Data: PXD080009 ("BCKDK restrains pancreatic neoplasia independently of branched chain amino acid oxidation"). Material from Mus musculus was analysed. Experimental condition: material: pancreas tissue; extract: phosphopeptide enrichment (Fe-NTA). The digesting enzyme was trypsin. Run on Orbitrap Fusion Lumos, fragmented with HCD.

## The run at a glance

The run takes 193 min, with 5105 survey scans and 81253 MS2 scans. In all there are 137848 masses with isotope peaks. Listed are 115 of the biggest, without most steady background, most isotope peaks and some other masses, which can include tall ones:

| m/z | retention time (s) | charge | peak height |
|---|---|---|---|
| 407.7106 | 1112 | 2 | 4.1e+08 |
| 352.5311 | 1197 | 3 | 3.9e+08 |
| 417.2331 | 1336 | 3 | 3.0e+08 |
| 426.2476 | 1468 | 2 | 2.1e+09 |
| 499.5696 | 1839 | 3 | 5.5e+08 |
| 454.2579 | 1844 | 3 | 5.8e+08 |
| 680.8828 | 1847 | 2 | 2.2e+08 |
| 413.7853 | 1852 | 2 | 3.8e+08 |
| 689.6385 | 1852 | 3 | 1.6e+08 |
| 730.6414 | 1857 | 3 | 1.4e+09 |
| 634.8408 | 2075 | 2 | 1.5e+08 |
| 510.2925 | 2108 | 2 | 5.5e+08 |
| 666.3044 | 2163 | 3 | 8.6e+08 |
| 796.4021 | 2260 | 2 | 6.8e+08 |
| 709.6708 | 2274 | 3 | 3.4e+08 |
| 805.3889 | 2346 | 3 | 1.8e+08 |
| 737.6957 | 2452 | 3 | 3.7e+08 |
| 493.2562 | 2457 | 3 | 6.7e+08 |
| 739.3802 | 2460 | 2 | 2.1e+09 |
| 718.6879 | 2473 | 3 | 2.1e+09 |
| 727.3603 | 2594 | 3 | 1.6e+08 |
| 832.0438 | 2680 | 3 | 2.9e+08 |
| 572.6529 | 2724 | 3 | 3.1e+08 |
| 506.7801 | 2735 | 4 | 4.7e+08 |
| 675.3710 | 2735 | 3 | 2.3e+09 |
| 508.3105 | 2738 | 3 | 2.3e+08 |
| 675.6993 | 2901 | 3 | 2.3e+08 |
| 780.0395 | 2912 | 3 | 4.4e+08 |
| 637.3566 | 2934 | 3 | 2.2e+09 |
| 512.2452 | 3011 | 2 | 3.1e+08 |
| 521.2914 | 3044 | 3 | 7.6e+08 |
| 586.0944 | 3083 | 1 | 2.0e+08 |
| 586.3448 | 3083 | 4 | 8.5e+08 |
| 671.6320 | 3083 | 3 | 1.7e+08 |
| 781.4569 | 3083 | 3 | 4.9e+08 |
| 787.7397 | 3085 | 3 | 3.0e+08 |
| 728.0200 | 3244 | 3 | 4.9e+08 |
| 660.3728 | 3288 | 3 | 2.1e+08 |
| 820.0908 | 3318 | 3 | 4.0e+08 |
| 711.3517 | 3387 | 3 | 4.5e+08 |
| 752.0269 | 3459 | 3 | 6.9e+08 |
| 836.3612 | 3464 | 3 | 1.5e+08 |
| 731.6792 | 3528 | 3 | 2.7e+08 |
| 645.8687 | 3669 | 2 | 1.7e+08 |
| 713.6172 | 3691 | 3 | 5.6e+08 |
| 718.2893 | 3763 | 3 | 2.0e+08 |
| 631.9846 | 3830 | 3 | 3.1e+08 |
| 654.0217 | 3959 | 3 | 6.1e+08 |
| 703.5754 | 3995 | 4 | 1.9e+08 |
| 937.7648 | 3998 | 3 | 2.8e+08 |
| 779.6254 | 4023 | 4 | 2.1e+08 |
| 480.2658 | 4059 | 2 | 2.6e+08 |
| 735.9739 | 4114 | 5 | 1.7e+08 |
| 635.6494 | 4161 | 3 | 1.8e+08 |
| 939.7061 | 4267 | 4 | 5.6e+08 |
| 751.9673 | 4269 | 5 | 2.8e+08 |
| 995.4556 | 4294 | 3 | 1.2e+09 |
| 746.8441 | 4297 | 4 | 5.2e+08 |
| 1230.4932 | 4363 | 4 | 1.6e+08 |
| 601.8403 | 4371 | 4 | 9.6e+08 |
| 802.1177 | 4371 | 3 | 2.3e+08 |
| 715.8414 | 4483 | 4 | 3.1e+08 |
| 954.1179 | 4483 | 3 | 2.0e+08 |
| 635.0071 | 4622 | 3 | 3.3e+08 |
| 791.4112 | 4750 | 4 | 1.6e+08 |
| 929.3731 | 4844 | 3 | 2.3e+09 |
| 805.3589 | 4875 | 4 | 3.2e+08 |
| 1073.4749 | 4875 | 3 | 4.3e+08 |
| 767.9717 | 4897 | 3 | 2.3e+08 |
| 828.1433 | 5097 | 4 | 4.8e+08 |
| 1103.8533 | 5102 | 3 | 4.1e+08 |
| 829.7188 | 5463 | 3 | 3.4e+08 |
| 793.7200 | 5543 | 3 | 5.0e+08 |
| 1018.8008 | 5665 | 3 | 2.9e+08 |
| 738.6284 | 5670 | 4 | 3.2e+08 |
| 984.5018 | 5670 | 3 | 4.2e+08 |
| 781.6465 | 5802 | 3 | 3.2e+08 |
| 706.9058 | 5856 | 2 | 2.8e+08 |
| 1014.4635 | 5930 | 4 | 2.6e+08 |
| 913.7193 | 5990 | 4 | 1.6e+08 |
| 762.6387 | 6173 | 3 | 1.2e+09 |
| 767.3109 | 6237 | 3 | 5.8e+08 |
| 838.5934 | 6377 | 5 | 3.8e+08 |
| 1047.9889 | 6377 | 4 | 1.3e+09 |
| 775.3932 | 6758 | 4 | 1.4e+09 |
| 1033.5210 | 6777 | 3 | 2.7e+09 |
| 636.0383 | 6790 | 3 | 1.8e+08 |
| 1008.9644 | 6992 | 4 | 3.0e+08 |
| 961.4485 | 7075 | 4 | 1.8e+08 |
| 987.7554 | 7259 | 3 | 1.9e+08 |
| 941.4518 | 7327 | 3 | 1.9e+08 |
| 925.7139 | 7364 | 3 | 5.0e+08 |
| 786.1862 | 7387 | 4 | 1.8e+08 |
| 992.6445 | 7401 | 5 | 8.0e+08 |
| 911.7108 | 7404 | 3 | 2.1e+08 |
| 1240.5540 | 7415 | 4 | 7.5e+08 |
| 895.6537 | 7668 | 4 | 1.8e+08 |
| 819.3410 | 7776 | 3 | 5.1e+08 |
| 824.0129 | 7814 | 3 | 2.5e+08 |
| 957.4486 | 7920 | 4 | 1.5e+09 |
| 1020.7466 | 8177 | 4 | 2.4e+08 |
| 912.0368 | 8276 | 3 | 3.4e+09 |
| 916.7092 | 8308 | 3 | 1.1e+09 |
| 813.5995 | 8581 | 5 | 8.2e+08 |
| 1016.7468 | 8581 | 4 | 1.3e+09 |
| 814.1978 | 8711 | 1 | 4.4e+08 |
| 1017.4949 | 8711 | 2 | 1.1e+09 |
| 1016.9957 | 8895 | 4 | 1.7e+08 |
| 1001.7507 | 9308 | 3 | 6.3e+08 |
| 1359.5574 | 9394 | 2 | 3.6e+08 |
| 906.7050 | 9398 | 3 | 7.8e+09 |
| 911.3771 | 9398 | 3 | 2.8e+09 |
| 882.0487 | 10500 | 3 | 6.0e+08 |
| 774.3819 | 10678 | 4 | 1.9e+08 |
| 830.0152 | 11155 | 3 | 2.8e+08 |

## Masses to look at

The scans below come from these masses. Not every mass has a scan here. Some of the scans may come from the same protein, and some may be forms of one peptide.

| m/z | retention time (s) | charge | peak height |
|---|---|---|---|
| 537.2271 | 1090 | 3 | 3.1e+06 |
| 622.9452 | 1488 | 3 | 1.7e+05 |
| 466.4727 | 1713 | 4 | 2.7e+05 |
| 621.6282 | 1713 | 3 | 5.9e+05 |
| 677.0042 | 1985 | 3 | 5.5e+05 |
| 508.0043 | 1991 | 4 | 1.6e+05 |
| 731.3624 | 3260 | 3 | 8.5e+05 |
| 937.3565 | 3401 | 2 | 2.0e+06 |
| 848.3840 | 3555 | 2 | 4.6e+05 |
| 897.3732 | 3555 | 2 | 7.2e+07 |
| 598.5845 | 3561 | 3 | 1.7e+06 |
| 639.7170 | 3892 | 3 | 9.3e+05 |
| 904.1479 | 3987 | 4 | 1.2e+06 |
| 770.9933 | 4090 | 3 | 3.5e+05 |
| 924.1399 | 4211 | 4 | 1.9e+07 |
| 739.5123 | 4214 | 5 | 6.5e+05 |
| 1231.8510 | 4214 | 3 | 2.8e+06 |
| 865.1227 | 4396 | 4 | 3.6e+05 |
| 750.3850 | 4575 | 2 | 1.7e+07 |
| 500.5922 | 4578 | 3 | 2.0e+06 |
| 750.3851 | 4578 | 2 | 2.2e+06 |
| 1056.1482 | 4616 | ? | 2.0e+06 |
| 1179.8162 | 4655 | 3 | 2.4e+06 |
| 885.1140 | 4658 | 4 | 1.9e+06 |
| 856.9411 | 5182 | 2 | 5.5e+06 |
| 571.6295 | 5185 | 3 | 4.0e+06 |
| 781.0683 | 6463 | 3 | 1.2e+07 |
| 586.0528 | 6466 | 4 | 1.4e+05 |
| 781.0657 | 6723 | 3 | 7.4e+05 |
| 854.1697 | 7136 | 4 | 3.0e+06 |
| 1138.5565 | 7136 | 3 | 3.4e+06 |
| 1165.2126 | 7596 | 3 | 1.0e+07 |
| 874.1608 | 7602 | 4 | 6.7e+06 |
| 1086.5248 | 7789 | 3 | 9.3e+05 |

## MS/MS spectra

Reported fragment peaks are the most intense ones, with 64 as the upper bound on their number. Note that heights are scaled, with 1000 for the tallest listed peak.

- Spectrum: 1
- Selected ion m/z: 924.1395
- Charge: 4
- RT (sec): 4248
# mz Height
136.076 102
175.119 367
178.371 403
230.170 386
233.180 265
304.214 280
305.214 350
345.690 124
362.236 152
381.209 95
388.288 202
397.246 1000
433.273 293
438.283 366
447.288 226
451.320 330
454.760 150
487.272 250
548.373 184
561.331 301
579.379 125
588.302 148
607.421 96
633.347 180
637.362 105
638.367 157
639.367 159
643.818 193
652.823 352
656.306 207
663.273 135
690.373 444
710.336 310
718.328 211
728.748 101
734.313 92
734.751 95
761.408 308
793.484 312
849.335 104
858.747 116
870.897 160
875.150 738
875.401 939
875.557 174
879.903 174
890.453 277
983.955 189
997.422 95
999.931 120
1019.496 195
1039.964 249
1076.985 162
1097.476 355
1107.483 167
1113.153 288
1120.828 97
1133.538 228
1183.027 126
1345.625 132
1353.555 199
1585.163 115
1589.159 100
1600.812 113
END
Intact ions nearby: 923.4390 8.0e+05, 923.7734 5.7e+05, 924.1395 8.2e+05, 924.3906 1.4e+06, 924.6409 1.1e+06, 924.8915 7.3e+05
Candidate: [+304.2071]-GAQEAEENPDADREFDDES[+79.9663]S[+79.9663]EDGEK[+304.2071]R (very high)
From: Nuclear speckle splicing regulatory protein 1 (Nsrp1, Q5NCR9)
Fragment ions: 175.119 (y1) | 304.214 (y2^2) | 305.214 (cleaved tag) | 362.236 (b1) | 397.246 (y4^2) | 433.273 (b2) | 454.760 (y5^2) | 561.331 (b3) | 607.421 (y2) | 690.373 (b4) | 761.408 (b5) | 793.484 (y4) | 890.453 (b6) | 1019.496 (b7) | 1039.964 (b16^2) | 1097.476 (b17^2) | 1133.538 (b8) | 1345.625 (b10)

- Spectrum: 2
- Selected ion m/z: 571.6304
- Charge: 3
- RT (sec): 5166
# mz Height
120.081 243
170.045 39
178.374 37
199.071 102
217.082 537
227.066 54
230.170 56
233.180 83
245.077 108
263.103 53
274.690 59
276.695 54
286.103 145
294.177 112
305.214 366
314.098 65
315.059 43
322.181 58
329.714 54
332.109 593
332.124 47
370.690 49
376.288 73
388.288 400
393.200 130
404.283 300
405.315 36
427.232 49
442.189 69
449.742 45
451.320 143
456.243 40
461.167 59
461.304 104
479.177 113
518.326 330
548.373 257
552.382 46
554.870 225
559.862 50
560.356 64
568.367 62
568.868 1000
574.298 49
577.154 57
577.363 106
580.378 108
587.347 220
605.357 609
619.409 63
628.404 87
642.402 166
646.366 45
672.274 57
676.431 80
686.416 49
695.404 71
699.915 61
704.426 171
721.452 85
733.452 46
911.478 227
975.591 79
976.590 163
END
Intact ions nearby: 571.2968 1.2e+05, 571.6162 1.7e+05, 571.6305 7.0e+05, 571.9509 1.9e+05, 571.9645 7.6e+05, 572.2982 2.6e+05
Candidate: [+304.2071]-VNSVK[+304.2071]FDS[+79.9663]E (very high)
From: Nucleolar and coiled-body phosphoprotein 1 (Nolc1, E9Q5C9)
Fragment ions: 120.081 (F immonium) | 217.082 (y2-98) | 263.103 (internal-FD) | 305.214 (cleaved tag) | 315.059 (y2) | 332.109 (y3-98) | 376.288 (a1) | 404.283 (b1) | 456.243 (y5-98^2) | 479.177 (y4-98) | 518.326 (b2) | 552.382 (internal-K[+304.2071]F-28) | 559.862 (b5-18^2) | 560.356 (b5-17^2) | 568.868 (b5^2) | 577.154 (y4) | 577.363 (a3) | 580.378 (internal-K[+304.2071]F) | 587.347 (b3-18) | 605.357 (b3) | 619.409 (internal-SVK[+304.2071]) | 642.402 (b6^2) | 676.431 (a4) | 686.416 (b4-18) | 695.404 (internal-K[+304.2071]FD) | 699.915 (b7^2) | 704.426 (b4) | 733.452 (internal-NSVK[+304.2071]) | 911.478 (y5-98)

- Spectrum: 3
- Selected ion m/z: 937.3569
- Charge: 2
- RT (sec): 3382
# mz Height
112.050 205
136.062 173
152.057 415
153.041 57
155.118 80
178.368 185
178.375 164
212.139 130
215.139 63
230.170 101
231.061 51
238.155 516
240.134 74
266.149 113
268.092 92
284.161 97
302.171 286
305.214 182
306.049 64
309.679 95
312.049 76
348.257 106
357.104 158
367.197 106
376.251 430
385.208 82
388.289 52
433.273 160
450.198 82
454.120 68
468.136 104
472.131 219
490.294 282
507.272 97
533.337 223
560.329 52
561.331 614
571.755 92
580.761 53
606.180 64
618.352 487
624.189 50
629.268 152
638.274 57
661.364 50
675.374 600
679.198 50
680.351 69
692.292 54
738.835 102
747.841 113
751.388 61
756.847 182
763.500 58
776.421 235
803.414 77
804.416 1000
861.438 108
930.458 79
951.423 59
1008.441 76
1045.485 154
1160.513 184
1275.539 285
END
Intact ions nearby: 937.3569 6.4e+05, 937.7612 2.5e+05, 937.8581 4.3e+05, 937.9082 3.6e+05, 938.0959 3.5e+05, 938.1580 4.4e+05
Candidate: [+304.2071]-AGGAGGEGS[+79.9663]DDDTS[+79.9663]LT (moderate); alternatively [+304.2071]-AGGAGGEGS[+79.9663]DDDT[+79.9663]SLT (very low); alternatively [+304.2071]-AGGAGGEGS[+79.9663]DDDTSLT[+79.9663] (very low)
The peaks do not settle the modification site.
From: START domain-containing protein 10 (Stard10, Q66JR2)
Fragment ions under the best match: 215.139 (y2-18) | 231.061 (internal-DD) | 302.171 (y3-98) | 305.214 (cleaved tag) | 348.257 (a1) | 376.251 (b1) | 433.273 (b2) | 490.294 (b3) | 533.337 (a4) | 561.331 (b4) | 618.352 (b5) | 675.374 (b6) | 776.421 (a7) | 804.416 (b7) | 861.438 (b8) | 930.458 (b9-98) | 1045.485 (b10-98) | 1160.513 (b11-98) | 1275.539 (b12-98)

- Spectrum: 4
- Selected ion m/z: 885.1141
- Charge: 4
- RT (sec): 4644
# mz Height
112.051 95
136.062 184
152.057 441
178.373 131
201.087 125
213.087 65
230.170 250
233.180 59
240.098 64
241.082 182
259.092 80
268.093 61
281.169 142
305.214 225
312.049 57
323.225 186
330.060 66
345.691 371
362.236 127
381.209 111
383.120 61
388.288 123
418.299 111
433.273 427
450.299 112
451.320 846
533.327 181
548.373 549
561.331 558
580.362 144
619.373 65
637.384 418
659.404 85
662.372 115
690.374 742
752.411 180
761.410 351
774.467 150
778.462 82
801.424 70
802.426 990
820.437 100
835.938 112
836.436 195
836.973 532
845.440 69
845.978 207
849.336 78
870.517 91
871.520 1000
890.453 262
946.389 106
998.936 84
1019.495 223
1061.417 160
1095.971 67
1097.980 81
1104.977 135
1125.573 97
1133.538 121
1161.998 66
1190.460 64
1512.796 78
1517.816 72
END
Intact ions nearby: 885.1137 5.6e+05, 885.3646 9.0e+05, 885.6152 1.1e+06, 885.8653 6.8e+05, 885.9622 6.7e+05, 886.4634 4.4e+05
Relative to scan 1, this peptide measures about 156.10 Da lighter. The peaks in common include scan 1's b1, b2, b3, b4, b5, b6, b7 and b8. Shifted by that mass: scan 1's y2 to 451.320 (y1 here), y4 to 637.384 (y3 here).
Candidate: [+304.2071]-GAQEAEENPDADREFDDES[+79.9663]S[+79.9663]EDGEK[+304.2071] (very high)
From: Nuclear speckle splicing regulatory protein 1 (Nsrp1, Q5NCR9)
Fragment ions: 305.214 (cleaved tag) | 362.236 (b1) | 433.273 (b2) | 451.320 (y1) | 561.331 (b3) | 580.362 (y2) | 619.373 (y3-18) | 637.384 (y3) | 690.374 (b4) | 752.411 (y4) | 761.410 (b5) | 890.453 (b6) | 1019.495 (b7) | 1133.538 (b8) | 1161.998 (b18^2)

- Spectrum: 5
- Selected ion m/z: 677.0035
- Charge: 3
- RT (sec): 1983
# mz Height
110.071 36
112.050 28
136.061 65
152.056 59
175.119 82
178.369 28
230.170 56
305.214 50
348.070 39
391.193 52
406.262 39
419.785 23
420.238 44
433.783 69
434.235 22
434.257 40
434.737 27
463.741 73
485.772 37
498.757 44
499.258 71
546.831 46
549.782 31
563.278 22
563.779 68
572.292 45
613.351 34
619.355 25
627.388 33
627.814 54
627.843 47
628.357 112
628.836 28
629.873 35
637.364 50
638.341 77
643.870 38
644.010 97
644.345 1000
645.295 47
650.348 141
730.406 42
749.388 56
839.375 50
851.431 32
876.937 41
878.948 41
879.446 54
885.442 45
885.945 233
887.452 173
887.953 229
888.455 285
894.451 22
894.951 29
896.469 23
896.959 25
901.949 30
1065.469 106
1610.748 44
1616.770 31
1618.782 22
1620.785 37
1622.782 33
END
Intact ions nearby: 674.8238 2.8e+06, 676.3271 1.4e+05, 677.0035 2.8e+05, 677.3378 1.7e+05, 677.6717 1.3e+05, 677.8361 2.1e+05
Candidate: [+304.2071]-EK[+304.2071]PEGHGQS[+79.9663]SER (high)
From: Nuclear speckle splicing regulatory protein 1 (Nsrp1, Q5NCR9)
Fragment ions: 110.071 (H immonium) | 175.119 (y1) | 305.214 (cleaved tag) | 391.193 (y3) | 406.262 (a1) | 433.783 (b2^2) | 434.257 (b1) | 546.831 (b4^2) | 643.870 (b6^2) | 644.345 (precursor-98^3) | 645.295 (y6-98) | 749.388 (y11-98^2) | 839.375 (y8-98) | 1065.469 (y10-98)

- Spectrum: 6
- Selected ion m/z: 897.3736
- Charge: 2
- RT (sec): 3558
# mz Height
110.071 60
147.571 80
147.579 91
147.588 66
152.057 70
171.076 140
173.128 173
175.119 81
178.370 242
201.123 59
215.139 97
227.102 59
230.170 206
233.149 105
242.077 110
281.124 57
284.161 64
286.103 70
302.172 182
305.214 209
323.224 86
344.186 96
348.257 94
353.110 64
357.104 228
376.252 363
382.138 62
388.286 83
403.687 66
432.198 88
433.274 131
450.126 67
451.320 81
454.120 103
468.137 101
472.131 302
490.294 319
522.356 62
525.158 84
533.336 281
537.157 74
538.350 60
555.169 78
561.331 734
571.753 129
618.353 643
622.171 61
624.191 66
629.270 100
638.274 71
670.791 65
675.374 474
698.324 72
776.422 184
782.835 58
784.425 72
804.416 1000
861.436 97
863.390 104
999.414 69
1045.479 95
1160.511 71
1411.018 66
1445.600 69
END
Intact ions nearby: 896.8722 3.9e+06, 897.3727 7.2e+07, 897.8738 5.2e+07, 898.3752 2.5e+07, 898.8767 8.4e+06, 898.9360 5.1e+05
Candidate: [+304.2071]-AGGAGGEGS[+79.9663]DDDTSLT (high); alternatively [+304.2071]-AGGAGGEGSDDDTS[+79.9663]LT (very low)
The peaks do not settle the modification site.
From: START domain-containing protein 10 (Stard10, Q66JR2)
Fragment ions under the best match: 173.128 (internal-SL-28) | 201.123 (internal-SL) | 215.139 (y2-18) | 233.149 (y2) | 302.172 (y3-18) | 305.214 (cleaved tag) | 348.257 (a1) | 376.252 (b1) | 433.274 (b2) | 490.294 (b3) | 533.336 (a4) | 561.331 (b4) | 618.353 (b5) | 675.374 (b6) | 776.422 (a7) | 804.416 (b7) | 861.436 (b8) | 1045.479 (b10-98) | 1160.511 (b11-98)

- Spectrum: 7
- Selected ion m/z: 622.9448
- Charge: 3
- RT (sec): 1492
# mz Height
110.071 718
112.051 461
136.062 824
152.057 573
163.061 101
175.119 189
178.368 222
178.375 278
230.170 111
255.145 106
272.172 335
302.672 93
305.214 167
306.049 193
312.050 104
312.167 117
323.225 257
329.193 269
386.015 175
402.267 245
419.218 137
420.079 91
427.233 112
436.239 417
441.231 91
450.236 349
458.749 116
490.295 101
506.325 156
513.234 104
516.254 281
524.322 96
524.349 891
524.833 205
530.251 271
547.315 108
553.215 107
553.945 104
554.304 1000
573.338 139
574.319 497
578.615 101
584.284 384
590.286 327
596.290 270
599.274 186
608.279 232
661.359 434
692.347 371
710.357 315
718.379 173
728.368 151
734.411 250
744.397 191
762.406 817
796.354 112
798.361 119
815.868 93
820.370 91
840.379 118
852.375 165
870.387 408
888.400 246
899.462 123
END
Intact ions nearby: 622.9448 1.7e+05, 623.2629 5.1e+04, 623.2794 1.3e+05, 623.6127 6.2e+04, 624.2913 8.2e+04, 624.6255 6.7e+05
Candidate: [+304.2071]-GGAGGGTHC[+57.0215]SS[+79.9663]PQGPR (moderate); alternatively [+304.2071]-GGAGGGTHC[+57.0215]S[+79.9663]SPQGPR (very low)
The peaks do not settle the modification site.
From: START domain-containing protein 10 (Stard10, Q66JR2)
Fragment ions under the best match: 110.071 (H immonium) | 175.119 (y1) | 255.145 (y2-17) | 272.172 (y2) | 305.214 (cleaved tag) | 312.167 (y3-17) | 329.193 (y3) | 441.231 (b8-18^2) | 450.236 (b8^2) | 490.295 (b3) | 530.251 (b9^2) | 547.315 (b4) | 553.215 (y9^2) | 554.304 (y5) | 590.286 (precursor-98^3) | 608.279 (b11-98^2) | 661.359 (b6) | 710.357 (y7-98) | 734.411 (a7) | 744.397 (b7-18) | 762.406 (b7) | 870.387 (y8-98) | 899.462 (b8)

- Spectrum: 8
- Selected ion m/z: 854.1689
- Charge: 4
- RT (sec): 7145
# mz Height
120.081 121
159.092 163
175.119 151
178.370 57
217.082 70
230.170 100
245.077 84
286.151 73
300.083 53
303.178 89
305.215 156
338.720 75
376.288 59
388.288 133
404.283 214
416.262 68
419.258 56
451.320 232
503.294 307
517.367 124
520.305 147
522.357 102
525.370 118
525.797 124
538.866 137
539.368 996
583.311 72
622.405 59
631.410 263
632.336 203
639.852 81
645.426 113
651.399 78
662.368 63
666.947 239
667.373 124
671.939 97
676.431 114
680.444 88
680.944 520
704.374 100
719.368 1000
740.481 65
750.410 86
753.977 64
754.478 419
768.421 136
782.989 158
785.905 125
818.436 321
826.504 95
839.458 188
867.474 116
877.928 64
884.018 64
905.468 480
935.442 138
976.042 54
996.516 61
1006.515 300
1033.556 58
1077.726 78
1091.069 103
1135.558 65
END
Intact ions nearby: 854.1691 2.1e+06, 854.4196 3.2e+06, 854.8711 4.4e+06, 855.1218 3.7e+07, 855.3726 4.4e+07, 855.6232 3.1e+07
Candidate: [+304.2071]-VLQK[+304.2071]PSVFGSDS[+79.9663]DDDETSVSESLQR (high)
From: Nuclear speckle splicing regulatory protein 1 (Nsrp1, Q5NCR9)
Fragment ions: 120.081 (F immonium) | 175.119 (y1) | 217.082 (internal-SE) | 245.077 (internal-DE) | 286.151 (y2-17) | 303.178 (y2) | 305.215 (cleaved tag) | 376.288 (a1) | 404.283 (b1) | 416.262 (y3) | 503.294 (y4) | 517.367 (b2) | 539.368 (b4^2) | 622.405 (b6-18^2) | 631.410 (b6^2) | 632.336 (y5) | 645.426 (b3) | 671.939 (b7-18^2) | 680.944 (b7^2) | 719.368 (y6) | 754.478 (b8^2) | 782.989 (b9^2) | 818.436 (y7) | 826.504 (b10^2) | 884.018 (b11^2) | 905.468 (y8) | 976.042 (b13-98^2) | 1006.515 (y9) | 1033.556 (b14-98^2) | 1077.726 (b4) | 1091.069 (b15-98^2) | 1135.558 (y10)

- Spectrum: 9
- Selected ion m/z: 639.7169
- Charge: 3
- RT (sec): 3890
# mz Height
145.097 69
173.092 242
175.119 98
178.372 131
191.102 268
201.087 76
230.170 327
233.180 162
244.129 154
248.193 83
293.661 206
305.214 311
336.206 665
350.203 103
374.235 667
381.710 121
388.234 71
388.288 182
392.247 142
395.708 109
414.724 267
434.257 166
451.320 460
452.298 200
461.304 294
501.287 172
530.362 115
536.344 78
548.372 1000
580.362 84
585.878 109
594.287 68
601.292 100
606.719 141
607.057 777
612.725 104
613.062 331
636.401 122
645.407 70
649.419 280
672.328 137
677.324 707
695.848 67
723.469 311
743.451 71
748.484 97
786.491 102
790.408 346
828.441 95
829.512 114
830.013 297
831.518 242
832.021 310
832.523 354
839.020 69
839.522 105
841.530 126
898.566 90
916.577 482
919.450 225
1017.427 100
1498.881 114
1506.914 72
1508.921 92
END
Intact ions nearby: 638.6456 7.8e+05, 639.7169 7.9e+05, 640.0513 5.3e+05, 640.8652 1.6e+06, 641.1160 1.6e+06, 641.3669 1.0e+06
Candidate: [+304.2071]-S[+79.9663]PK[+304.2071]PAVTPK[+304.2071] (very high)
From: Nucleolar and coiled-body phosphoprotein 1 (Nolc1, E9Q5C9)
Fragment ions: 305.214 (cleaved tag) | 451.320 (y1) | 452.298 (b3-98^2) | 501.287 (b3^2) | 530.362 (y2-18) | 536.344 (b5-98^2) | 548.372 (y2) | 585.878 (b6-98^2) | 607.057 (precursor-98^3) | 636.401 (b7-98^2) | 649.419 (y3) | 723.469 (y8^2) | 748.484 (y4) | 898.566 (y6-18) | 916.577 (y6)

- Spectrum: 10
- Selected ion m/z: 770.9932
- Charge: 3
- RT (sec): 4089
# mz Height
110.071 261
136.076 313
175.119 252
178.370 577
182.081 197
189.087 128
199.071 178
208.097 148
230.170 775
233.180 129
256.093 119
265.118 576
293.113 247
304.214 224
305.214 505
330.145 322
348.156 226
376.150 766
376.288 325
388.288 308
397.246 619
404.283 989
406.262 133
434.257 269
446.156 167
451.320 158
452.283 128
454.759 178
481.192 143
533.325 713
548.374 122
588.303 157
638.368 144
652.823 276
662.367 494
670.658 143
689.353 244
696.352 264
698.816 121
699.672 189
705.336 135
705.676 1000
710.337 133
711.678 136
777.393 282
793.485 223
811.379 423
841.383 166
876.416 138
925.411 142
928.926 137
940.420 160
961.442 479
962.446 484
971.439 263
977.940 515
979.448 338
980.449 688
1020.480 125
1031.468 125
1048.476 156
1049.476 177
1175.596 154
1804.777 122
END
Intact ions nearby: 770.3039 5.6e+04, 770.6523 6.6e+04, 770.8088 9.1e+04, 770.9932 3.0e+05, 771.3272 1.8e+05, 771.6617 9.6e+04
Relative to scan 1, this peptide measures about 1382.57 Da lighter. The peaks in common include scan 1's y1, y2^2, y4, y4^2 and y5^2.
Candidate: [+304.2071]-EFDDES[+79.9663]S[+79.9663]EDGEK[+304.2071]R (high)
From: Nuclear speckle splicing regulatory protein 1 (Nsrp1, Q5NCR9)
Fragment ions: 175.119 (y1) | 304.214 (y2^2) | 305.214 (cleaved tag) | 397.246 (y4^2) | 406.262 (a1) | 434.257 (b1) | 454.759 (y5^2) | 696.352 (b3) | 793.485 (y4) | 811.379 (b4) | 940.420 (b5)

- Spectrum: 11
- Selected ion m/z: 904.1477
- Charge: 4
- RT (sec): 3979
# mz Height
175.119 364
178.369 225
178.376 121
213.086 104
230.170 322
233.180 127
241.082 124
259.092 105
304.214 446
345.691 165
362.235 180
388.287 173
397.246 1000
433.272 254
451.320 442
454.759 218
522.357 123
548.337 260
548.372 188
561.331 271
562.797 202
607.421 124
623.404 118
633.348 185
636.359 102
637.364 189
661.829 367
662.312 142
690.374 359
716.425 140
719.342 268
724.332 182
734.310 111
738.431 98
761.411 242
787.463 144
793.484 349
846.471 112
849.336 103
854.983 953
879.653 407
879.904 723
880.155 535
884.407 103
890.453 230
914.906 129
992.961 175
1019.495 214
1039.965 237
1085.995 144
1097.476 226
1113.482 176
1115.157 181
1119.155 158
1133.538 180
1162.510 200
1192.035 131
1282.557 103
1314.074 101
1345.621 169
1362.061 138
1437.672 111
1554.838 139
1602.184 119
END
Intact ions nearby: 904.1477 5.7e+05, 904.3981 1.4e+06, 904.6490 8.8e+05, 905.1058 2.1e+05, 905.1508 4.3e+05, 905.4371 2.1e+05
Compared with scan 1, the neutral mass is about 79.97 Da lighter. Recurring here: that scan's b16^2, b17^2, y1, y2, y2^2, y4, y4^2 and y5^2.
Candidate: [+304.2071]-GAQEAEENPDADREFDDES[+79.9663]SEDGEK[+304.2071]R (moderate); alternatively [+304.2071]-GAQEAEENPDADREFDDESS[+79.9663]EDGEK[+304.2071]R (very low)
The peaks do not settle the modification site.
From: Nuclear speckle splicing regulatory protein 1 (Nsrp1, Q5NCR9)
Fragment ions under the best match: 175.119 (y1) | 213.086 (internal-PD) | 241.082 (internal-EE-18) | 259.092 (internal-EE) | 304.214 (y2^2) | 362.235 (b1) | 397.246 (y4^2) | 433.272 (b2) | 454.759 (y5^2) | 561.331 (b3) | 562.797 (y7^2) | 607.421 (y2) | 661.829 (y9-98^2) | 690.374 (b4) | 719.342 (y10-98^2) | 761.411 (b5) | 793.484 (y4) | 879.653 (precursor-98^4) | 879.904 (precursor-98^4 isotope) | 880.155 (precursor-98^4 2nd isotope) | 890.453 (b6) | 914.906 (y13-98^2) | 992.961 (y14-98^2) | 1019.495 (b7) | 1039.965 (b16^2) | 1085.995 (y16-98^2) | 1097.476 (b17^2) | 1133.538 (b8) | 1192.035 (y18-98^2) | 1345.621 (b10) | 1362.061 (b22-98^2) | 1437.672 (y10-98)

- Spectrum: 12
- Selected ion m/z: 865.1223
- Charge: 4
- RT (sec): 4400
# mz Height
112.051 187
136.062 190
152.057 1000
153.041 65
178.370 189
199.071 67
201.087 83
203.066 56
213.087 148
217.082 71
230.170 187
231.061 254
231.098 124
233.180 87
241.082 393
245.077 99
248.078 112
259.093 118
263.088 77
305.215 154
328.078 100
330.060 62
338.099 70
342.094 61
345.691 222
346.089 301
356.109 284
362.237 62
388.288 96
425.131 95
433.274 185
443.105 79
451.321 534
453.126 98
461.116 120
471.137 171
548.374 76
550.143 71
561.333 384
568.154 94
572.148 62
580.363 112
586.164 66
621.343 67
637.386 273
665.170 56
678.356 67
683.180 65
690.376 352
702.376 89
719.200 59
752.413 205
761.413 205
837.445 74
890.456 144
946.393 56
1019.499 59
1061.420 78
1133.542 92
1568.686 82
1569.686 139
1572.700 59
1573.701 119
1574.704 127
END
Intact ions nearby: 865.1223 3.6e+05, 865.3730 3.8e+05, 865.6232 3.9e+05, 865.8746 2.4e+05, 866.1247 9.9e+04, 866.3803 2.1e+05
Against scan 4, this peptide measures about 79.97 Da lighter. The peaks in common include scan 4's b5, b6, b7, b8, y1, y2, y3 and y4.
Candidate: [+304.2071]-GAQEAEENPDADREFDDES[+79.9663]SEDGEK[+304.2071] (low); alternatively [+304.2071]-GAQEAEENPDADREFDDESS[+79.9663]EDGEK[+304.2071] (low)
The peaks do not settle the modification site.
From: Nuclear speckle splicing regulatory protein 1 (Nsrp1, Q5NCR9)
Fragment ions under the best match: 305.215 (cleaved tag) | 362.237 (b1) | 433.274 (b2) | 451.321 (y1) | 561.333 (b3) | 580.363 (y2) | 637.386 (y3) | 690.376 (b4) | 752.413 (y4) | 761.413 (b5) | 890.456 (b6) | 1019.499 (b7) | 1133.542 (b8)

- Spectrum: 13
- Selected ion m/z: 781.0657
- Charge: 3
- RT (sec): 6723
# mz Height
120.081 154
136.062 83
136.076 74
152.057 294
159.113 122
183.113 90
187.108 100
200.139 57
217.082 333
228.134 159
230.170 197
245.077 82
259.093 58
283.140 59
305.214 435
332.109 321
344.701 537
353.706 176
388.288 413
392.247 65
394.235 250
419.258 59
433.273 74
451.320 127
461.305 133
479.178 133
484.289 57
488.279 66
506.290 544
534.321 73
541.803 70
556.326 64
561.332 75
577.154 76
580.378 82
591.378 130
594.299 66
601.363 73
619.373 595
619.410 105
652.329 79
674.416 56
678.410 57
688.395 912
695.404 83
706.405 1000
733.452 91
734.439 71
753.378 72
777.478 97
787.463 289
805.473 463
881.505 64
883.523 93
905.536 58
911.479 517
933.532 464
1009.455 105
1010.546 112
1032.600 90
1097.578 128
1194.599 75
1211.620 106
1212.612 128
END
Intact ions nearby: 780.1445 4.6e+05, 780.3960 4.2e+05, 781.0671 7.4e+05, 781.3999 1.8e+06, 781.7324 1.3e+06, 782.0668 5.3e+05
Candidate: [+304.2071]-GGSISVQVNSVK[+304.2071]FDS[+79.9663]E (very high)
From: Nucleolar and coiled-body phosphoprotein 1 (Nolc1, E9Q5C9)
Fragment ions: 120.081 (F immonium) | 159.113 (internal-SV-28) | 187.108 (internal-SV) | 200.139 (internal-VQ-28) | 217.082 (y2-98) | 228.134 (internal-VQ) | 305.214 (cleaved tag) | 332.109 (y3-98) | 419.258 (b2) | 479.178 (y4-98) | 488.279 (b3-18) | 506.290 (b3) | 577.154 (y4) | 580.378 (internal-K[+304.2071]F) | 591.378 (a4) | 601.363 (b4-18) | 619.373 (b4) | 619.410 (internal-SVK[+304.2071]) | 678.410 (a5) | 688.395 (b5-18) | 695.404 (internal-K[+304.2071]FD) | 706.405 (b5) | 733.452 (internal-NSVK[+304.2071]) | 777.478 (a6) | 787.463 (b6-18) | 805.473 (b6) | 905.536 (a7) | 911.479 (y5-98) | 933.532 (b7) | 1009.455 (y5) | 1010.546 (y6-98) | 1032.600 (b8) | 1097.578 (b15^2) | 1211.620 (y8-98)

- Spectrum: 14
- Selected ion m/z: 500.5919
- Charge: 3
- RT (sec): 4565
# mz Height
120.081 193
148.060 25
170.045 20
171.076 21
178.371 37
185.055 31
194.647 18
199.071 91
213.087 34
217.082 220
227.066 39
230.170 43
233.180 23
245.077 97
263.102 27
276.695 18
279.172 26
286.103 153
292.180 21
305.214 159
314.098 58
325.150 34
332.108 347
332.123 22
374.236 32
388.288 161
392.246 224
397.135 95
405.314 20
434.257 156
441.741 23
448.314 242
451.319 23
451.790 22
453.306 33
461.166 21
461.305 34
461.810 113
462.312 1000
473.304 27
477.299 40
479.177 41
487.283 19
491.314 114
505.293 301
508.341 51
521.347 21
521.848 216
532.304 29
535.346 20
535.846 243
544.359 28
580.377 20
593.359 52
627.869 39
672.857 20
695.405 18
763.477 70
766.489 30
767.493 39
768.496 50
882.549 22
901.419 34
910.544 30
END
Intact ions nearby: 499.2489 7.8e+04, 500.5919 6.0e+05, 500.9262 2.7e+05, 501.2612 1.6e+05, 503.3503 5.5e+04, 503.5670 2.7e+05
Against scan 2, this peptide measures about 213.12 Da lighter. Moved by the same mass, divided by the ion's charge: that scan's b3 to 392.246 (b1 here), b4 to 491.314 (b2 here), b5^2 to 462.312 (b3^2 here), b6^2 to 535.846 (b4^2 here), b7^2 to 593.359 (b5^2 here).
Candidate: [+304.2071]-SVK[+304.2071]FDS[+79.9663]E (very high)
From: Nucleolar and coiled-body phosphoprotein 1 (Nolc1, E9Q5C9)
Fragment ions: 120.081 (F immonium) | 148.060 (y1) | 217.082 (y2-98) | 263.102 (internal-FD) | 305.214 (cleaved tag) | 332.108 (y3-98) | 392.246 (b1) | 453.306 (b3-18^2) | 462.312 (b3^2) | 473.304 (b2-18) | 479.177 (y4-98) | 491.314 (b2) | 535.846 (b4^2) | 580.377 (internal-K[+304.2071]F) | 593.359 (b5^2) | 627.869 (b6-98^2) | 695.405 (internal-K[+304.2071]FD)

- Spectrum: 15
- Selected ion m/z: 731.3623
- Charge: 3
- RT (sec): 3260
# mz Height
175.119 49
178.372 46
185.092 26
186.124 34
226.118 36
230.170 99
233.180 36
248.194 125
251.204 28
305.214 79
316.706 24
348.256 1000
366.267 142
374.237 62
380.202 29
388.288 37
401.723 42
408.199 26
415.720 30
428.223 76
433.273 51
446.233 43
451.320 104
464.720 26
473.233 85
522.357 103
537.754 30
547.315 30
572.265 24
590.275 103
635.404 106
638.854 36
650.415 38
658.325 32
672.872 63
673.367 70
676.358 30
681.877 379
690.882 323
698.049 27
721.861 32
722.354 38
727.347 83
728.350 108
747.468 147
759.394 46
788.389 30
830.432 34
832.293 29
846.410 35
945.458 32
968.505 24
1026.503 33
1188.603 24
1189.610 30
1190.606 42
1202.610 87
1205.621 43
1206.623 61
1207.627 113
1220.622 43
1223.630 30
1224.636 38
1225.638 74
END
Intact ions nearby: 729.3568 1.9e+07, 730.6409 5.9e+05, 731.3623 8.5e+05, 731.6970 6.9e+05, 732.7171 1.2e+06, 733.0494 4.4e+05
Candidate: [+304.2071]-QNET[+79.9663]ADEATTPQAK[+304.2071] (high)
From: Nucleolar and coiled-body phosphoprotein 1 (Nolc1, E9Q5C9)
Fragment ions: 305.214 (cleaved tag) | 374.237 (y4^2) | 433.273 (b1) | 451.320 (y1) | 522.357 (y2) | 547.315 (b2) | 650.415 (y3) | 676.358 (b3) | 747.468 (y4) | 759.394 (b4-98) | 830.432 (b5-98) | 945.458 (b6-98)

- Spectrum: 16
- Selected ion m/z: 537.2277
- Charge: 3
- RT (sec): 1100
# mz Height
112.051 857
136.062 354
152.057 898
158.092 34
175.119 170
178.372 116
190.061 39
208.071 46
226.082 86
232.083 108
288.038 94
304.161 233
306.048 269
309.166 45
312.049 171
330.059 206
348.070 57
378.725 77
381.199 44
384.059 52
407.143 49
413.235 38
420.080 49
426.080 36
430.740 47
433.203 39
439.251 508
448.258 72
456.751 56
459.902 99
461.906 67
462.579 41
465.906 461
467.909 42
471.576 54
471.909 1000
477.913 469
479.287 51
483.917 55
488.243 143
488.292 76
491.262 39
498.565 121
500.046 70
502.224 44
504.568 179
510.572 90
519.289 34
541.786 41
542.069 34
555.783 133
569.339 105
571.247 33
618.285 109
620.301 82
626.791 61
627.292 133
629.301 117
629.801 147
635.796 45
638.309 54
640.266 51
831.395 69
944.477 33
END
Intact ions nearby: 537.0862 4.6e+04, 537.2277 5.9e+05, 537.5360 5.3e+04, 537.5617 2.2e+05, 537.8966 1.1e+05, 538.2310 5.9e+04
Candidate: [+304.2071]-AHSRS[+79.9663]SS[+79.9663]EER (low); alternatively [+304.2071]-AHSRSS[+79.9663]S[+79.9663]EER (very low); alternatively [+304.2071]-AHS[+79.9663]RSSS[+79.9663]EER (very low)
The peaks do not settle the modification site.
From: Nuclear speckle splicing regulatory protein 1 (Nsrp1, Q5NCR9)
Fragment ions under the best match: 158.092 (y1-17) | 175.119 (y1) | 304.161 (y2) | 378.725 (b4^2) | 413.235 (b5-98^2) | 433.203 (y3) | 456.751 (b6-98^2) | 502.224 (y4-98) | 504.568 (precursor-98^3)

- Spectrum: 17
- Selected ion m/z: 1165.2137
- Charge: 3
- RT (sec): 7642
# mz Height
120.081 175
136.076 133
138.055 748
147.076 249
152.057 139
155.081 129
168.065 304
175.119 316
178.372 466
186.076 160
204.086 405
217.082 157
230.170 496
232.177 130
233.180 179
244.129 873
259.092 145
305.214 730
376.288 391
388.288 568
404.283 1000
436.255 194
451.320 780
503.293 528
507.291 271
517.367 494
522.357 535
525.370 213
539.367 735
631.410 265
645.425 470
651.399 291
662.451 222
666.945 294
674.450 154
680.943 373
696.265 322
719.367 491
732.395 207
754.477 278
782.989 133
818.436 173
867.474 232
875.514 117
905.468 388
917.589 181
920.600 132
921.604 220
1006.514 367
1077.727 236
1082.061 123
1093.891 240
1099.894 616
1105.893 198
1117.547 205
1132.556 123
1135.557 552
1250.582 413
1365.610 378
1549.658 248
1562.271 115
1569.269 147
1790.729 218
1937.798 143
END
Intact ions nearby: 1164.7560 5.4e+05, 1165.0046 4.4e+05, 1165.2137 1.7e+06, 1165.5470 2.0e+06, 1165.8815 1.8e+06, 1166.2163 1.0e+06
Against scan 8, this peptide measures about 79.97 Da heavier. Shared peaks include scan 8's b9^2, y1, y4, y6, y7, y8, y9 and y10.
Candidate: [+304.2071]-VLQK[+304.2071]PSVFGS[+79.9663]DS[+79.9663]DDDETSVSESLQR (very high)
From: Nuclear speckle splicing regulatory protein 1 (Nsrp1, Q5NCR9)
Fragment ions: 120.081 (F immonium) | 175.119 (y1) | 217.082 (internal-SE) | 305.214 (cleaved tag) | 376.288 (a1) | 404.283 (b1) | 503.293 (y4) | 517.367 (b2) | 539.367 (b4^2) | 631.410 (b6^2) | 645.425 (b3) | 674.450 (internal-LQK[+304.2071]) | 680.943 (b7^2) | 719.367 (y6) | 754.477 (b8^2) | 782.989 (b9^2) | 818.436 (y7) | 905.468 (y8) | 1006.514 (y9) | 1077.727 (b4) | 1117.547 (y10-18) | 1132.556 (precursor-98^3) | 1135.557 (y10) | 1250.582 (y11) | 1365.610 (y12) | 1549.658 (y14-98)

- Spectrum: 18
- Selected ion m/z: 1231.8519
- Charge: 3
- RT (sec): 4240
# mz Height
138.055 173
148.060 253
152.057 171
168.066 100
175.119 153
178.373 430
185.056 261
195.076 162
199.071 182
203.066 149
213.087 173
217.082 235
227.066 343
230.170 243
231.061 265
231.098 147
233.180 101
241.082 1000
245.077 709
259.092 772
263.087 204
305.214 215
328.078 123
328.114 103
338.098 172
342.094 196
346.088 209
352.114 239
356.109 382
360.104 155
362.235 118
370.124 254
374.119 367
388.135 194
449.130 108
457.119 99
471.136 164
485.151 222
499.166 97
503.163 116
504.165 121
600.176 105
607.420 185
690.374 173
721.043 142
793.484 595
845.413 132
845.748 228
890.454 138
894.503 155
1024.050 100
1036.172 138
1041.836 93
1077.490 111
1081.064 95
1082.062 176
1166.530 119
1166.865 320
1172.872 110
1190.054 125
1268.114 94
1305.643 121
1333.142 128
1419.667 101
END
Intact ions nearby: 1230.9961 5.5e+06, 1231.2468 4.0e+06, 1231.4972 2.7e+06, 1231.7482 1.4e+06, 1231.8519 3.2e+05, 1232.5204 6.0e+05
Same neutral mass as scan 1, at another charge and at about the same time. Shared peaks include that scan's b1, b4, b6, y1, y2 and y4.
Candidate: [+304.2071]-GAQEAEENPDADREFDDES[+79.9663]S[+79.9663]EDGEK[+304.2071]R (low)
From: Nuclear speckle splicing regulatory protein 1 (Nsrp1, Q5NCR9), if the peptide is right
Fragment ions: 175.119 (y1) | 305.214 (cleaved tag) | 362.235 (b1) | 607.420 (y2) | 690.374 (b4) | 793.484 (y4) | 890.454 (b6)

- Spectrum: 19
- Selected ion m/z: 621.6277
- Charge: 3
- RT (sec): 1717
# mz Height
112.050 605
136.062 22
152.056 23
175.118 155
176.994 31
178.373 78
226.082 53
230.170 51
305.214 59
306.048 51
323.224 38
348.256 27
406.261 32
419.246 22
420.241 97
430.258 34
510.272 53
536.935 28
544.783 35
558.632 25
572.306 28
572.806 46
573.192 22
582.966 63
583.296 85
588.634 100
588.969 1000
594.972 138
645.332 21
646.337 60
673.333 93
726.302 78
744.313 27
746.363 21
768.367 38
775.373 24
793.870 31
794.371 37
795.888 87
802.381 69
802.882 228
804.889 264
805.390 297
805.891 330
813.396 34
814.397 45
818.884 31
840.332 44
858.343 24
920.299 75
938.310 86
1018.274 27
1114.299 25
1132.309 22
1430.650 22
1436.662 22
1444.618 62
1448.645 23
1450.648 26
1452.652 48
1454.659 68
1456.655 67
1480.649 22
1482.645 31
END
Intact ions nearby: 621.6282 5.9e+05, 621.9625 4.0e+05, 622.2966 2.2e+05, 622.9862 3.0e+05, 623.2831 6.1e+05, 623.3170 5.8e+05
Candidate: [+304.2071]-DQES[+79.9663]C[+57.0215]HK[+304.2071]DR (very high)
From: Nuclear speckle splicing regulatory protein 1 (Nsrp1, Q5NCR9)
Fragment ions: 175.118 (y1) | 305.214 (cleaved tag) | 420.241 (b1) | 430.258 (y4^2) | 510.272 (y5^2) | 544.783 (y6-98^2) | 588.969 (precursor-98^3) | 673.333 (y8-98^2) | 746.363 (b4-98) | 795.888 (b8-98^2)

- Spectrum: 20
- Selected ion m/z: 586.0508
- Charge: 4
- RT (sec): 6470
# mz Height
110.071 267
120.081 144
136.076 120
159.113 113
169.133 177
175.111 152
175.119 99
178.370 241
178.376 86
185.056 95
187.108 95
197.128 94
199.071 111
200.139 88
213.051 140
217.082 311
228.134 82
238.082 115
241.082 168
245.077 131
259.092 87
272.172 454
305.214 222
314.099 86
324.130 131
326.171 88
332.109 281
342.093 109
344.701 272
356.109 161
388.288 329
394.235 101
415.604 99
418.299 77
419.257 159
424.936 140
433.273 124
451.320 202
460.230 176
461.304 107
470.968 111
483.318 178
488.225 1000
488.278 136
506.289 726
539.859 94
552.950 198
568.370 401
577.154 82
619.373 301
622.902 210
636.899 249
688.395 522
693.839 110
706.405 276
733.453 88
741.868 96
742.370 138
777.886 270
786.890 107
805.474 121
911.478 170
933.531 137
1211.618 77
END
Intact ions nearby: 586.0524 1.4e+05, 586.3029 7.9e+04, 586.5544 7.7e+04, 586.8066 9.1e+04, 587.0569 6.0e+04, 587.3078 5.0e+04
Same neutral mass as scan 13, in a different charge state, but 4 min earlier. Shared peaks include scan 13's b2, b3, b4, b5, b6, b7 and y4.
Candidate: [+304.2071]-GGSISVQVNSVK[+304.2071]FDS[+79.9663]E (very high)
From: Nucleolar and coiled-body phosphoprotein 1 (Nolc1, E9Q5C9)
Fragment ions: 120.081 (F immonium) | 217.082 (y2-98) | 305.214 (cleaved tag) | 332.109 (y3-98) | 419.257 (b2) | 488.278 (b3-18) | 506.289 (b3) | 577.154 (y4) | 619.373 (b4) | 688.395 (b5-18) | 706.405 (b5) | 733.453 (internal-NSVK[+304.2071]) | 805.474 (b6) | 911.478 (y5-98) | 933.531 (b7) | 1211.618 (y8-98)

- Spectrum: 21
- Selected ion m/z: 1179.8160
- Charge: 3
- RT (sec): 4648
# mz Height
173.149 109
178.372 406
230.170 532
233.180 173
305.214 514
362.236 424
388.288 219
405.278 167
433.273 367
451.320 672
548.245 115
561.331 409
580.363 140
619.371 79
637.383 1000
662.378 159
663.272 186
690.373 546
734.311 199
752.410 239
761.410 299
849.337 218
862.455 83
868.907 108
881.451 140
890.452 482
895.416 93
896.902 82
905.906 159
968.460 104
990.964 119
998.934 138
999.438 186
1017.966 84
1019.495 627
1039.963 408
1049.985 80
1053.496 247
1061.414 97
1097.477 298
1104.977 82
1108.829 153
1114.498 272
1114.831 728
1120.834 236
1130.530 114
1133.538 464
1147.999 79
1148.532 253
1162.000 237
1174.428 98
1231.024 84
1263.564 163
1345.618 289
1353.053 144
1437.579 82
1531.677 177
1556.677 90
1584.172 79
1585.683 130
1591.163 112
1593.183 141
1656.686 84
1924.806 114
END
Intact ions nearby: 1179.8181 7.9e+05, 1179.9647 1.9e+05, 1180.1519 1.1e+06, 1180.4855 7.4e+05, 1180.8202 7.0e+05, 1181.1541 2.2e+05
The same neutral mass as scan 4, at another charge and at about the same time. The peaks in common include scan 4's b6, b7, b8, b18^2, y1, y2, y3 and y4.
Candidate: [+304.2071]-GAQEAEENPDADREFDDES[+79.9663]S[+79.9663]EDGEK[+304.2071] (very high)
From: Nuclear speckle splicing regulatory protein 1 (Nsrp1, Q5NCR9)
Fragment ions: 305.214 (cleaved tag) | 362.236 (b1) | 405.278 (a2) | 433.273 (b2) | 451.320 (y1) | 548.245 (internal-DREF) | 561.331 (b3) | 580.363 (y2) | 619.371 (y3-18) | 637.383 (y3) | 662.378 (a4) | 690.373 (b4) | 752.410 (y4) | 761.410 (b5) | 862.455 (a6) | 881.451 (y5) | 890.452 (b6) | 1019.495 (b7) | 1039.963 (b16^2) | 1097.477 (b17^2) | 1133.538 (b8) | 1162.000 (b18^2) | 1345.618 (b10) | 1531.677 (b12)

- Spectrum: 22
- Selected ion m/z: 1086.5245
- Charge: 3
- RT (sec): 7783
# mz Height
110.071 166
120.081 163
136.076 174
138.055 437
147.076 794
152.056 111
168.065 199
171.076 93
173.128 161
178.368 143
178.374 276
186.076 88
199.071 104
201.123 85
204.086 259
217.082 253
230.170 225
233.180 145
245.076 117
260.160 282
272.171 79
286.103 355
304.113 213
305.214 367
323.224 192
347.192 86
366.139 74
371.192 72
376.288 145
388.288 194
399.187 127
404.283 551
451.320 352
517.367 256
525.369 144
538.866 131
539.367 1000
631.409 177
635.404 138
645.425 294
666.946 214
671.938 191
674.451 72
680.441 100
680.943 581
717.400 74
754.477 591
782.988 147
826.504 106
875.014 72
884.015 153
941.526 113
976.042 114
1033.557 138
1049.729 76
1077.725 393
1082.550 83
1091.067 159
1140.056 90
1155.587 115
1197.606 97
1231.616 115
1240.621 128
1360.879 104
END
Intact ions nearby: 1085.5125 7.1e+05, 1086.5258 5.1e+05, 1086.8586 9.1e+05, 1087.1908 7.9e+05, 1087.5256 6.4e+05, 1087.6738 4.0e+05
Relative to scan 8, the neutral mass is about 156.09 Da lighter. Recurring here: scan 8's b4, b4^2, b6^2, b7^2, b8^2, b9^2, b10^2 and b11^2. Moved by the same mass: scan 8's y3 to 260.160 (y2 here), y4 to 347.192 (y3 here).
Candidate: [+304.2071]-VLQK[+304.2071]PSVFGSDS[+79.9663]DDDETSVSESLQ (high); alternatively [+304.2071]-VLQK[+304.2071]PSVFGS[+79.9663]DSDDDETSVSESLQ (very low)
The peaks do not settle the modification site.
From: Nuclear speckle splicing regulatory protein 1 (Nsrp1, Q5NCR9)
Fragment ions under the best match: 120.081 (F immonium) | 147.076 (y1) | 173.128 (internal-SL-28) | 199.071 (internal-SE-18) | 201.123 (internal-SL) | 217.082 (internal-SE) | 245.076 (internal-DE) | 260.160 (y2) | 286.103 (internal-SES-18) | 304.113 (internal-SES) | 305.214 (cleaved tag) | 347.192 (y3) | 376.288 (a1) | 404.283 (b1) | 517.367 (b2) | 539.367 (b4^2) | 631.409 (b6^2) | 645.425 (b3) | 671.938 (b7-18^2) | 674.451 (internal-LQK[+304.2071]) | 680.943 (b7^2) | 754.477 (b8^2) | 782.988 (b9^2) | 826.504 (b10^2) | 875.014 (b11-18^2) | 884.015 (b11^2) | 976.042 (b13-98^2) | 1033.557 (b14-98^2) | 1049.729 (a4) | 1077.725 (b4) | 1082.550 (b14^2) | 1091.067 (b15-98^2) | 1140.056 (b15^2) | 1155.587 (b16-98^2) | 1360.879 (b7)

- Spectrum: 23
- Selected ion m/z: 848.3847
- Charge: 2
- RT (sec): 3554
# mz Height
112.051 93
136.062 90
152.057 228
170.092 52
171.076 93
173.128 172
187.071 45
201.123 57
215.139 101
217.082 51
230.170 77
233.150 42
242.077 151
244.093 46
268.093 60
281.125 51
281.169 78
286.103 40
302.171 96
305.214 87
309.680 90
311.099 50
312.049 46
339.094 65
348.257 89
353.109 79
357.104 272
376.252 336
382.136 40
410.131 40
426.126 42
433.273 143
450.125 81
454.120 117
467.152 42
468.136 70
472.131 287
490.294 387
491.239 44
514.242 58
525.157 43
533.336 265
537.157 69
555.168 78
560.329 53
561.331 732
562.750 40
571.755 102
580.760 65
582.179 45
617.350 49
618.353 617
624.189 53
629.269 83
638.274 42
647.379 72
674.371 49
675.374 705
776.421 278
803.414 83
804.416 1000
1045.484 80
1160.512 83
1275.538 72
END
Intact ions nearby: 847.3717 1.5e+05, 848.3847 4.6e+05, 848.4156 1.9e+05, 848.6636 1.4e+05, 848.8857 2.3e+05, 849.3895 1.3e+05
Relative to scan 6, this peptide measures about 97.98 Da lighter. Shared peaks include that scan's b1, b2, b3, b4, b5, b6, b7 and y2.
Candidate: [+304.2071]-AGGAGGEGS[-18.0106]DDDTSLT (moderate); alternatively [+304.2071]-AGGAGGEGSD[-18.0106]DDTSLT (very low)
The peaks do not settle the modification site.
From: START domain-containing protein 10 (Stard10, Q66JR2)
Fragment ions under the best match: 173.128 (internal-SL-28) | 187.071 (internal-GE) | 201.123 (internal-SL) | 215.139 (y2-18) | 217.082 (internal-DT) | 233.150 (y2) | 242.077 (internal-GS[-18.0106]D) | 244.093 (internal-GGE) | 302.171 (y3-18) | 305.214 (cleaved tag) | 348.257 (a1) | 357.104 (internal-GS[-18.0106]DD) | 376.252 (b1) | 433.273 (b2) | 490.294 (b3) | 533.336 (a4) | 561.331 (b4) | 618.353 (b5) | 647.379 (a6) | 675.374 (b6) | 776.421 (a7) | 804.416 (b7) | 1045.484 (b10) | 1160.512 (b11) | 1275.538 (b12)

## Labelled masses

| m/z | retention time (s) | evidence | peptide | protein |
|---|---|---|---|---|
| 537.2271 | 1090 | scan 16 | [+304.2071]-AHSRS[+79.9663]SS[+79.9663]EER (site uncertain) | Nsrp1 |
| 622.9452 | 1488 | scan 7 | [+304.2071]-GGAGGGTHC[+57.0215]SS[+79.9663]PQGPR (site uncertain) | Stard10 |
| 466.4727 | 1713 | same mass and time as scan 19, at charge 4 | [+304.2071]-DQES[+79.9663]C[+57.0215]HK[+304.2071]DR | Nsrp1 |
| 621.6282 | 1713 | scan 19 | [+304.2071]-DQES[+79.9663]C[+57.0215]HK[+304.2071]DR | Nsrp1 |
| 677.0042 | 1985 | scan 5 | [+304.2071]-EK[+304.2071]PEGHGQS[+79.9663]SER | Nsrp1 |
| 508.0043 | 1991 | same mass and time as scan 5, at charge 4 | [+304.2071]-EK[+304.2071]PEGHGQS[+79.9663]SER | Nsrp1 |
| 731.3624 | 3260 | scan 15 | [+304.2071]-QNET[+79.9663]ADEATTPQAK[+304.2071] | Nolc1 |
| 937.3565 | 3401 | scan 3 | [+304.2071]-AGGAGGEGS[+79.9663]DDDTS[+79.9663]LT (site uncertain) | Stard10 |
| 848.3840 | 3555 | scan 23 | [+304.2071]-AGGAGGEGS[-18.0106]DDDTSLT (site uncertain) | Stard10 |
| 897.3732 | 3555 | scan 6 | [+304.2071]-AGGAGGEGS[+79.9663]DDDTSLT (site uncertain) | Stard10 |
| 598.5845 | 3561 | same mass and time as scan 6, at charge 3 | [+304.2071]-AGGAGGEGS[+79.9663]DDDTSLT (site uncertain) | Stard10 |
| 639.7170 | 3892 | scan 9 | [+304.2071]-S[+79.9663]PK[+304.2071]PAVTPK[+304.2071] | Nolc1 |
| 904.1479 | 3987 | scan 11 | [+304.2071]-GAQEAEENPDADREFDDES[+79.9663]SEDGEK[+304.2071]R (site uncertain) | Nsrp1 |
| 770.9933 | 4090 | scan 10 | [+304.2071]-EFDDES[+79.9663]S[+79.9663]EDGEK[+304.2071]R | Nsrp1 |
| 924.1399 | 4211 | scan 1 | [+304.2071]-GAQEAEENPDADREFDDES[+79.9663]S[+79.9663]EDGEK[+304.2071]R | Nsrp1 |
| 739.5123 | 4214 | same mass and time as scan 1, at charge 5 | [+304.2071]-GAQEAEENPDADREFDDES[+79.9663]S[+79.9663]EDGEK[+304.2071]R | Nsrp1 |
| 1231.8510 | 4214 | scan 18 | [+304.2071]-GAQEAEENPDADREFDDES[+79.9663]S[+79.9663]EDGEK[+304.2071]R (uncertain) | Nsrp1, if the peptide is right |
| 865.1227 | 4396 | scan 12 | [+304.2071]-GAQEAEENPDADREFDDES[+79.9663]SEDGEK[+304.2071] (site uncertain) | Nsrp1 |
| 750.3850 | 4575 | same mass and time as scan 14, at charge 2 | [+304.2071]-SVK[+304.2071]FDS[+79.9663]E | Nolc1 |
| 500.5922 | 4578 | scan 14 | [+304.2071]-SVK[+304.2071]FDS[+79.9663]E | Nolc1 |
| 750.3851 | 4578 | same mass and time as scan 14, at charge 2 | [+304.2071]-SVK[+304.2071]FDS[+79.9663]E | Nolc1 |
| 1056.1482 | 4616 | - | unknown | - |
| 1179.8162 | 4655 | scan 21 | [+304.2071]-GAQEAEENPDADREFDDES[+79.9663]S[+79.9663]EDGEK[+304.2071] | Nsrp1 |
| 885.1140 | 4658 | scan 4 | [+304.2071]-GAQEAEENPDADREFDDES[+79.9663]S[+79.9663]EDGEK[+304.2071] | Nsrp1 |
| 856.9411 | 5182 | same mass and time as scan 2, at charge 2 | [+304.2071]-VNSVK[+304.2071]FDS[+79.9663]E | Nolc1 |
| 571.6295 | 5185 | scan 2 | [+304.2071]-VNSVK[+304.2071]FDS[+79.9663]E | Nolc1 |
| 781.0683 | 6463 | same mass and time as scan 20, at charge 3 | [+304.2071]-GGSISVQVNSVK[+304.2071]FDS[+79.9663]E | Nolc1 |
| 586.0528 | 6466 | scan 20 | [+304.2071]-GGSISVQVNSVK[+304.2071]FDS[+79.9663]E | Nolc1 |
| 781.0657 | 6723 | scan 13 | [+304.2071]-GGSISVQVNSVK[+304.2071]FDS[+79.9663]E | Nolc1 |
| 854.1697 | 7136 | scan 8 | [+304.2071]-VLQK[+304.2071]PSVFGSDS[+79.9663]DDDETSVSESLQR | Nsrp1 |
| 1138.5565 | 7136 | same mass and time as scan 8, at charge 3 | [+304.2071]-VLQK[+304.2071]PSVFGSDS[+79.9663]DDDETSVSESLQR | Nsrp1 |
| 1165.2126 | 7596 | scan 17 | [+304.2071]-VLQK[+304.2071]PSVFGS[+79.9663]DS[+79.9663]DDDETSVSESLQR | Nsrp1 |
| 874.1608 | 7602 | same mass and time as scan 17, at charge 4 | [+304.2071]-VLQK[+304.2071]PSVFGS[+79.9663]DS[+79.9663]DDDETSVSESLQR | Nsrp1 |
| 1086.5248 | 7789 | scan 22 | [+304.2071]-VLQK[+304.2071]PSVFGSDS[+79.9663]DDDETSVSESLQ (site uncertain) | Nsrp1 |

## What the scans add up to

- Scans 1, 4, 5, 8, 10, 11, 12, 16, 17, 19, 21 and 22: 8 peptides of Nuclear speckle splicing regulatory protein 1 (Nsrp1, Q5NCR9). These scans cover residues 22-46, 236-261, 286-295, 320-328 and 424-435 of its 542 residues. Scan 18 may belong here too.
- Scans 2, 9, 13, 14, 15 and 20: 5 peptides of Nucleolar and coiled-body phosphoprotein 1 (Nolc1, E9Q5C9). These scans cover residues 394-402, 591-604 and 687-702 of its 702 residues.
- Scans 3, 6, 7 and 23: 2 peptides of START domain-containing protein 10 (Stard10, Q66JR2). These scans cover residues 30-45 and 390-405 of its 405 residues.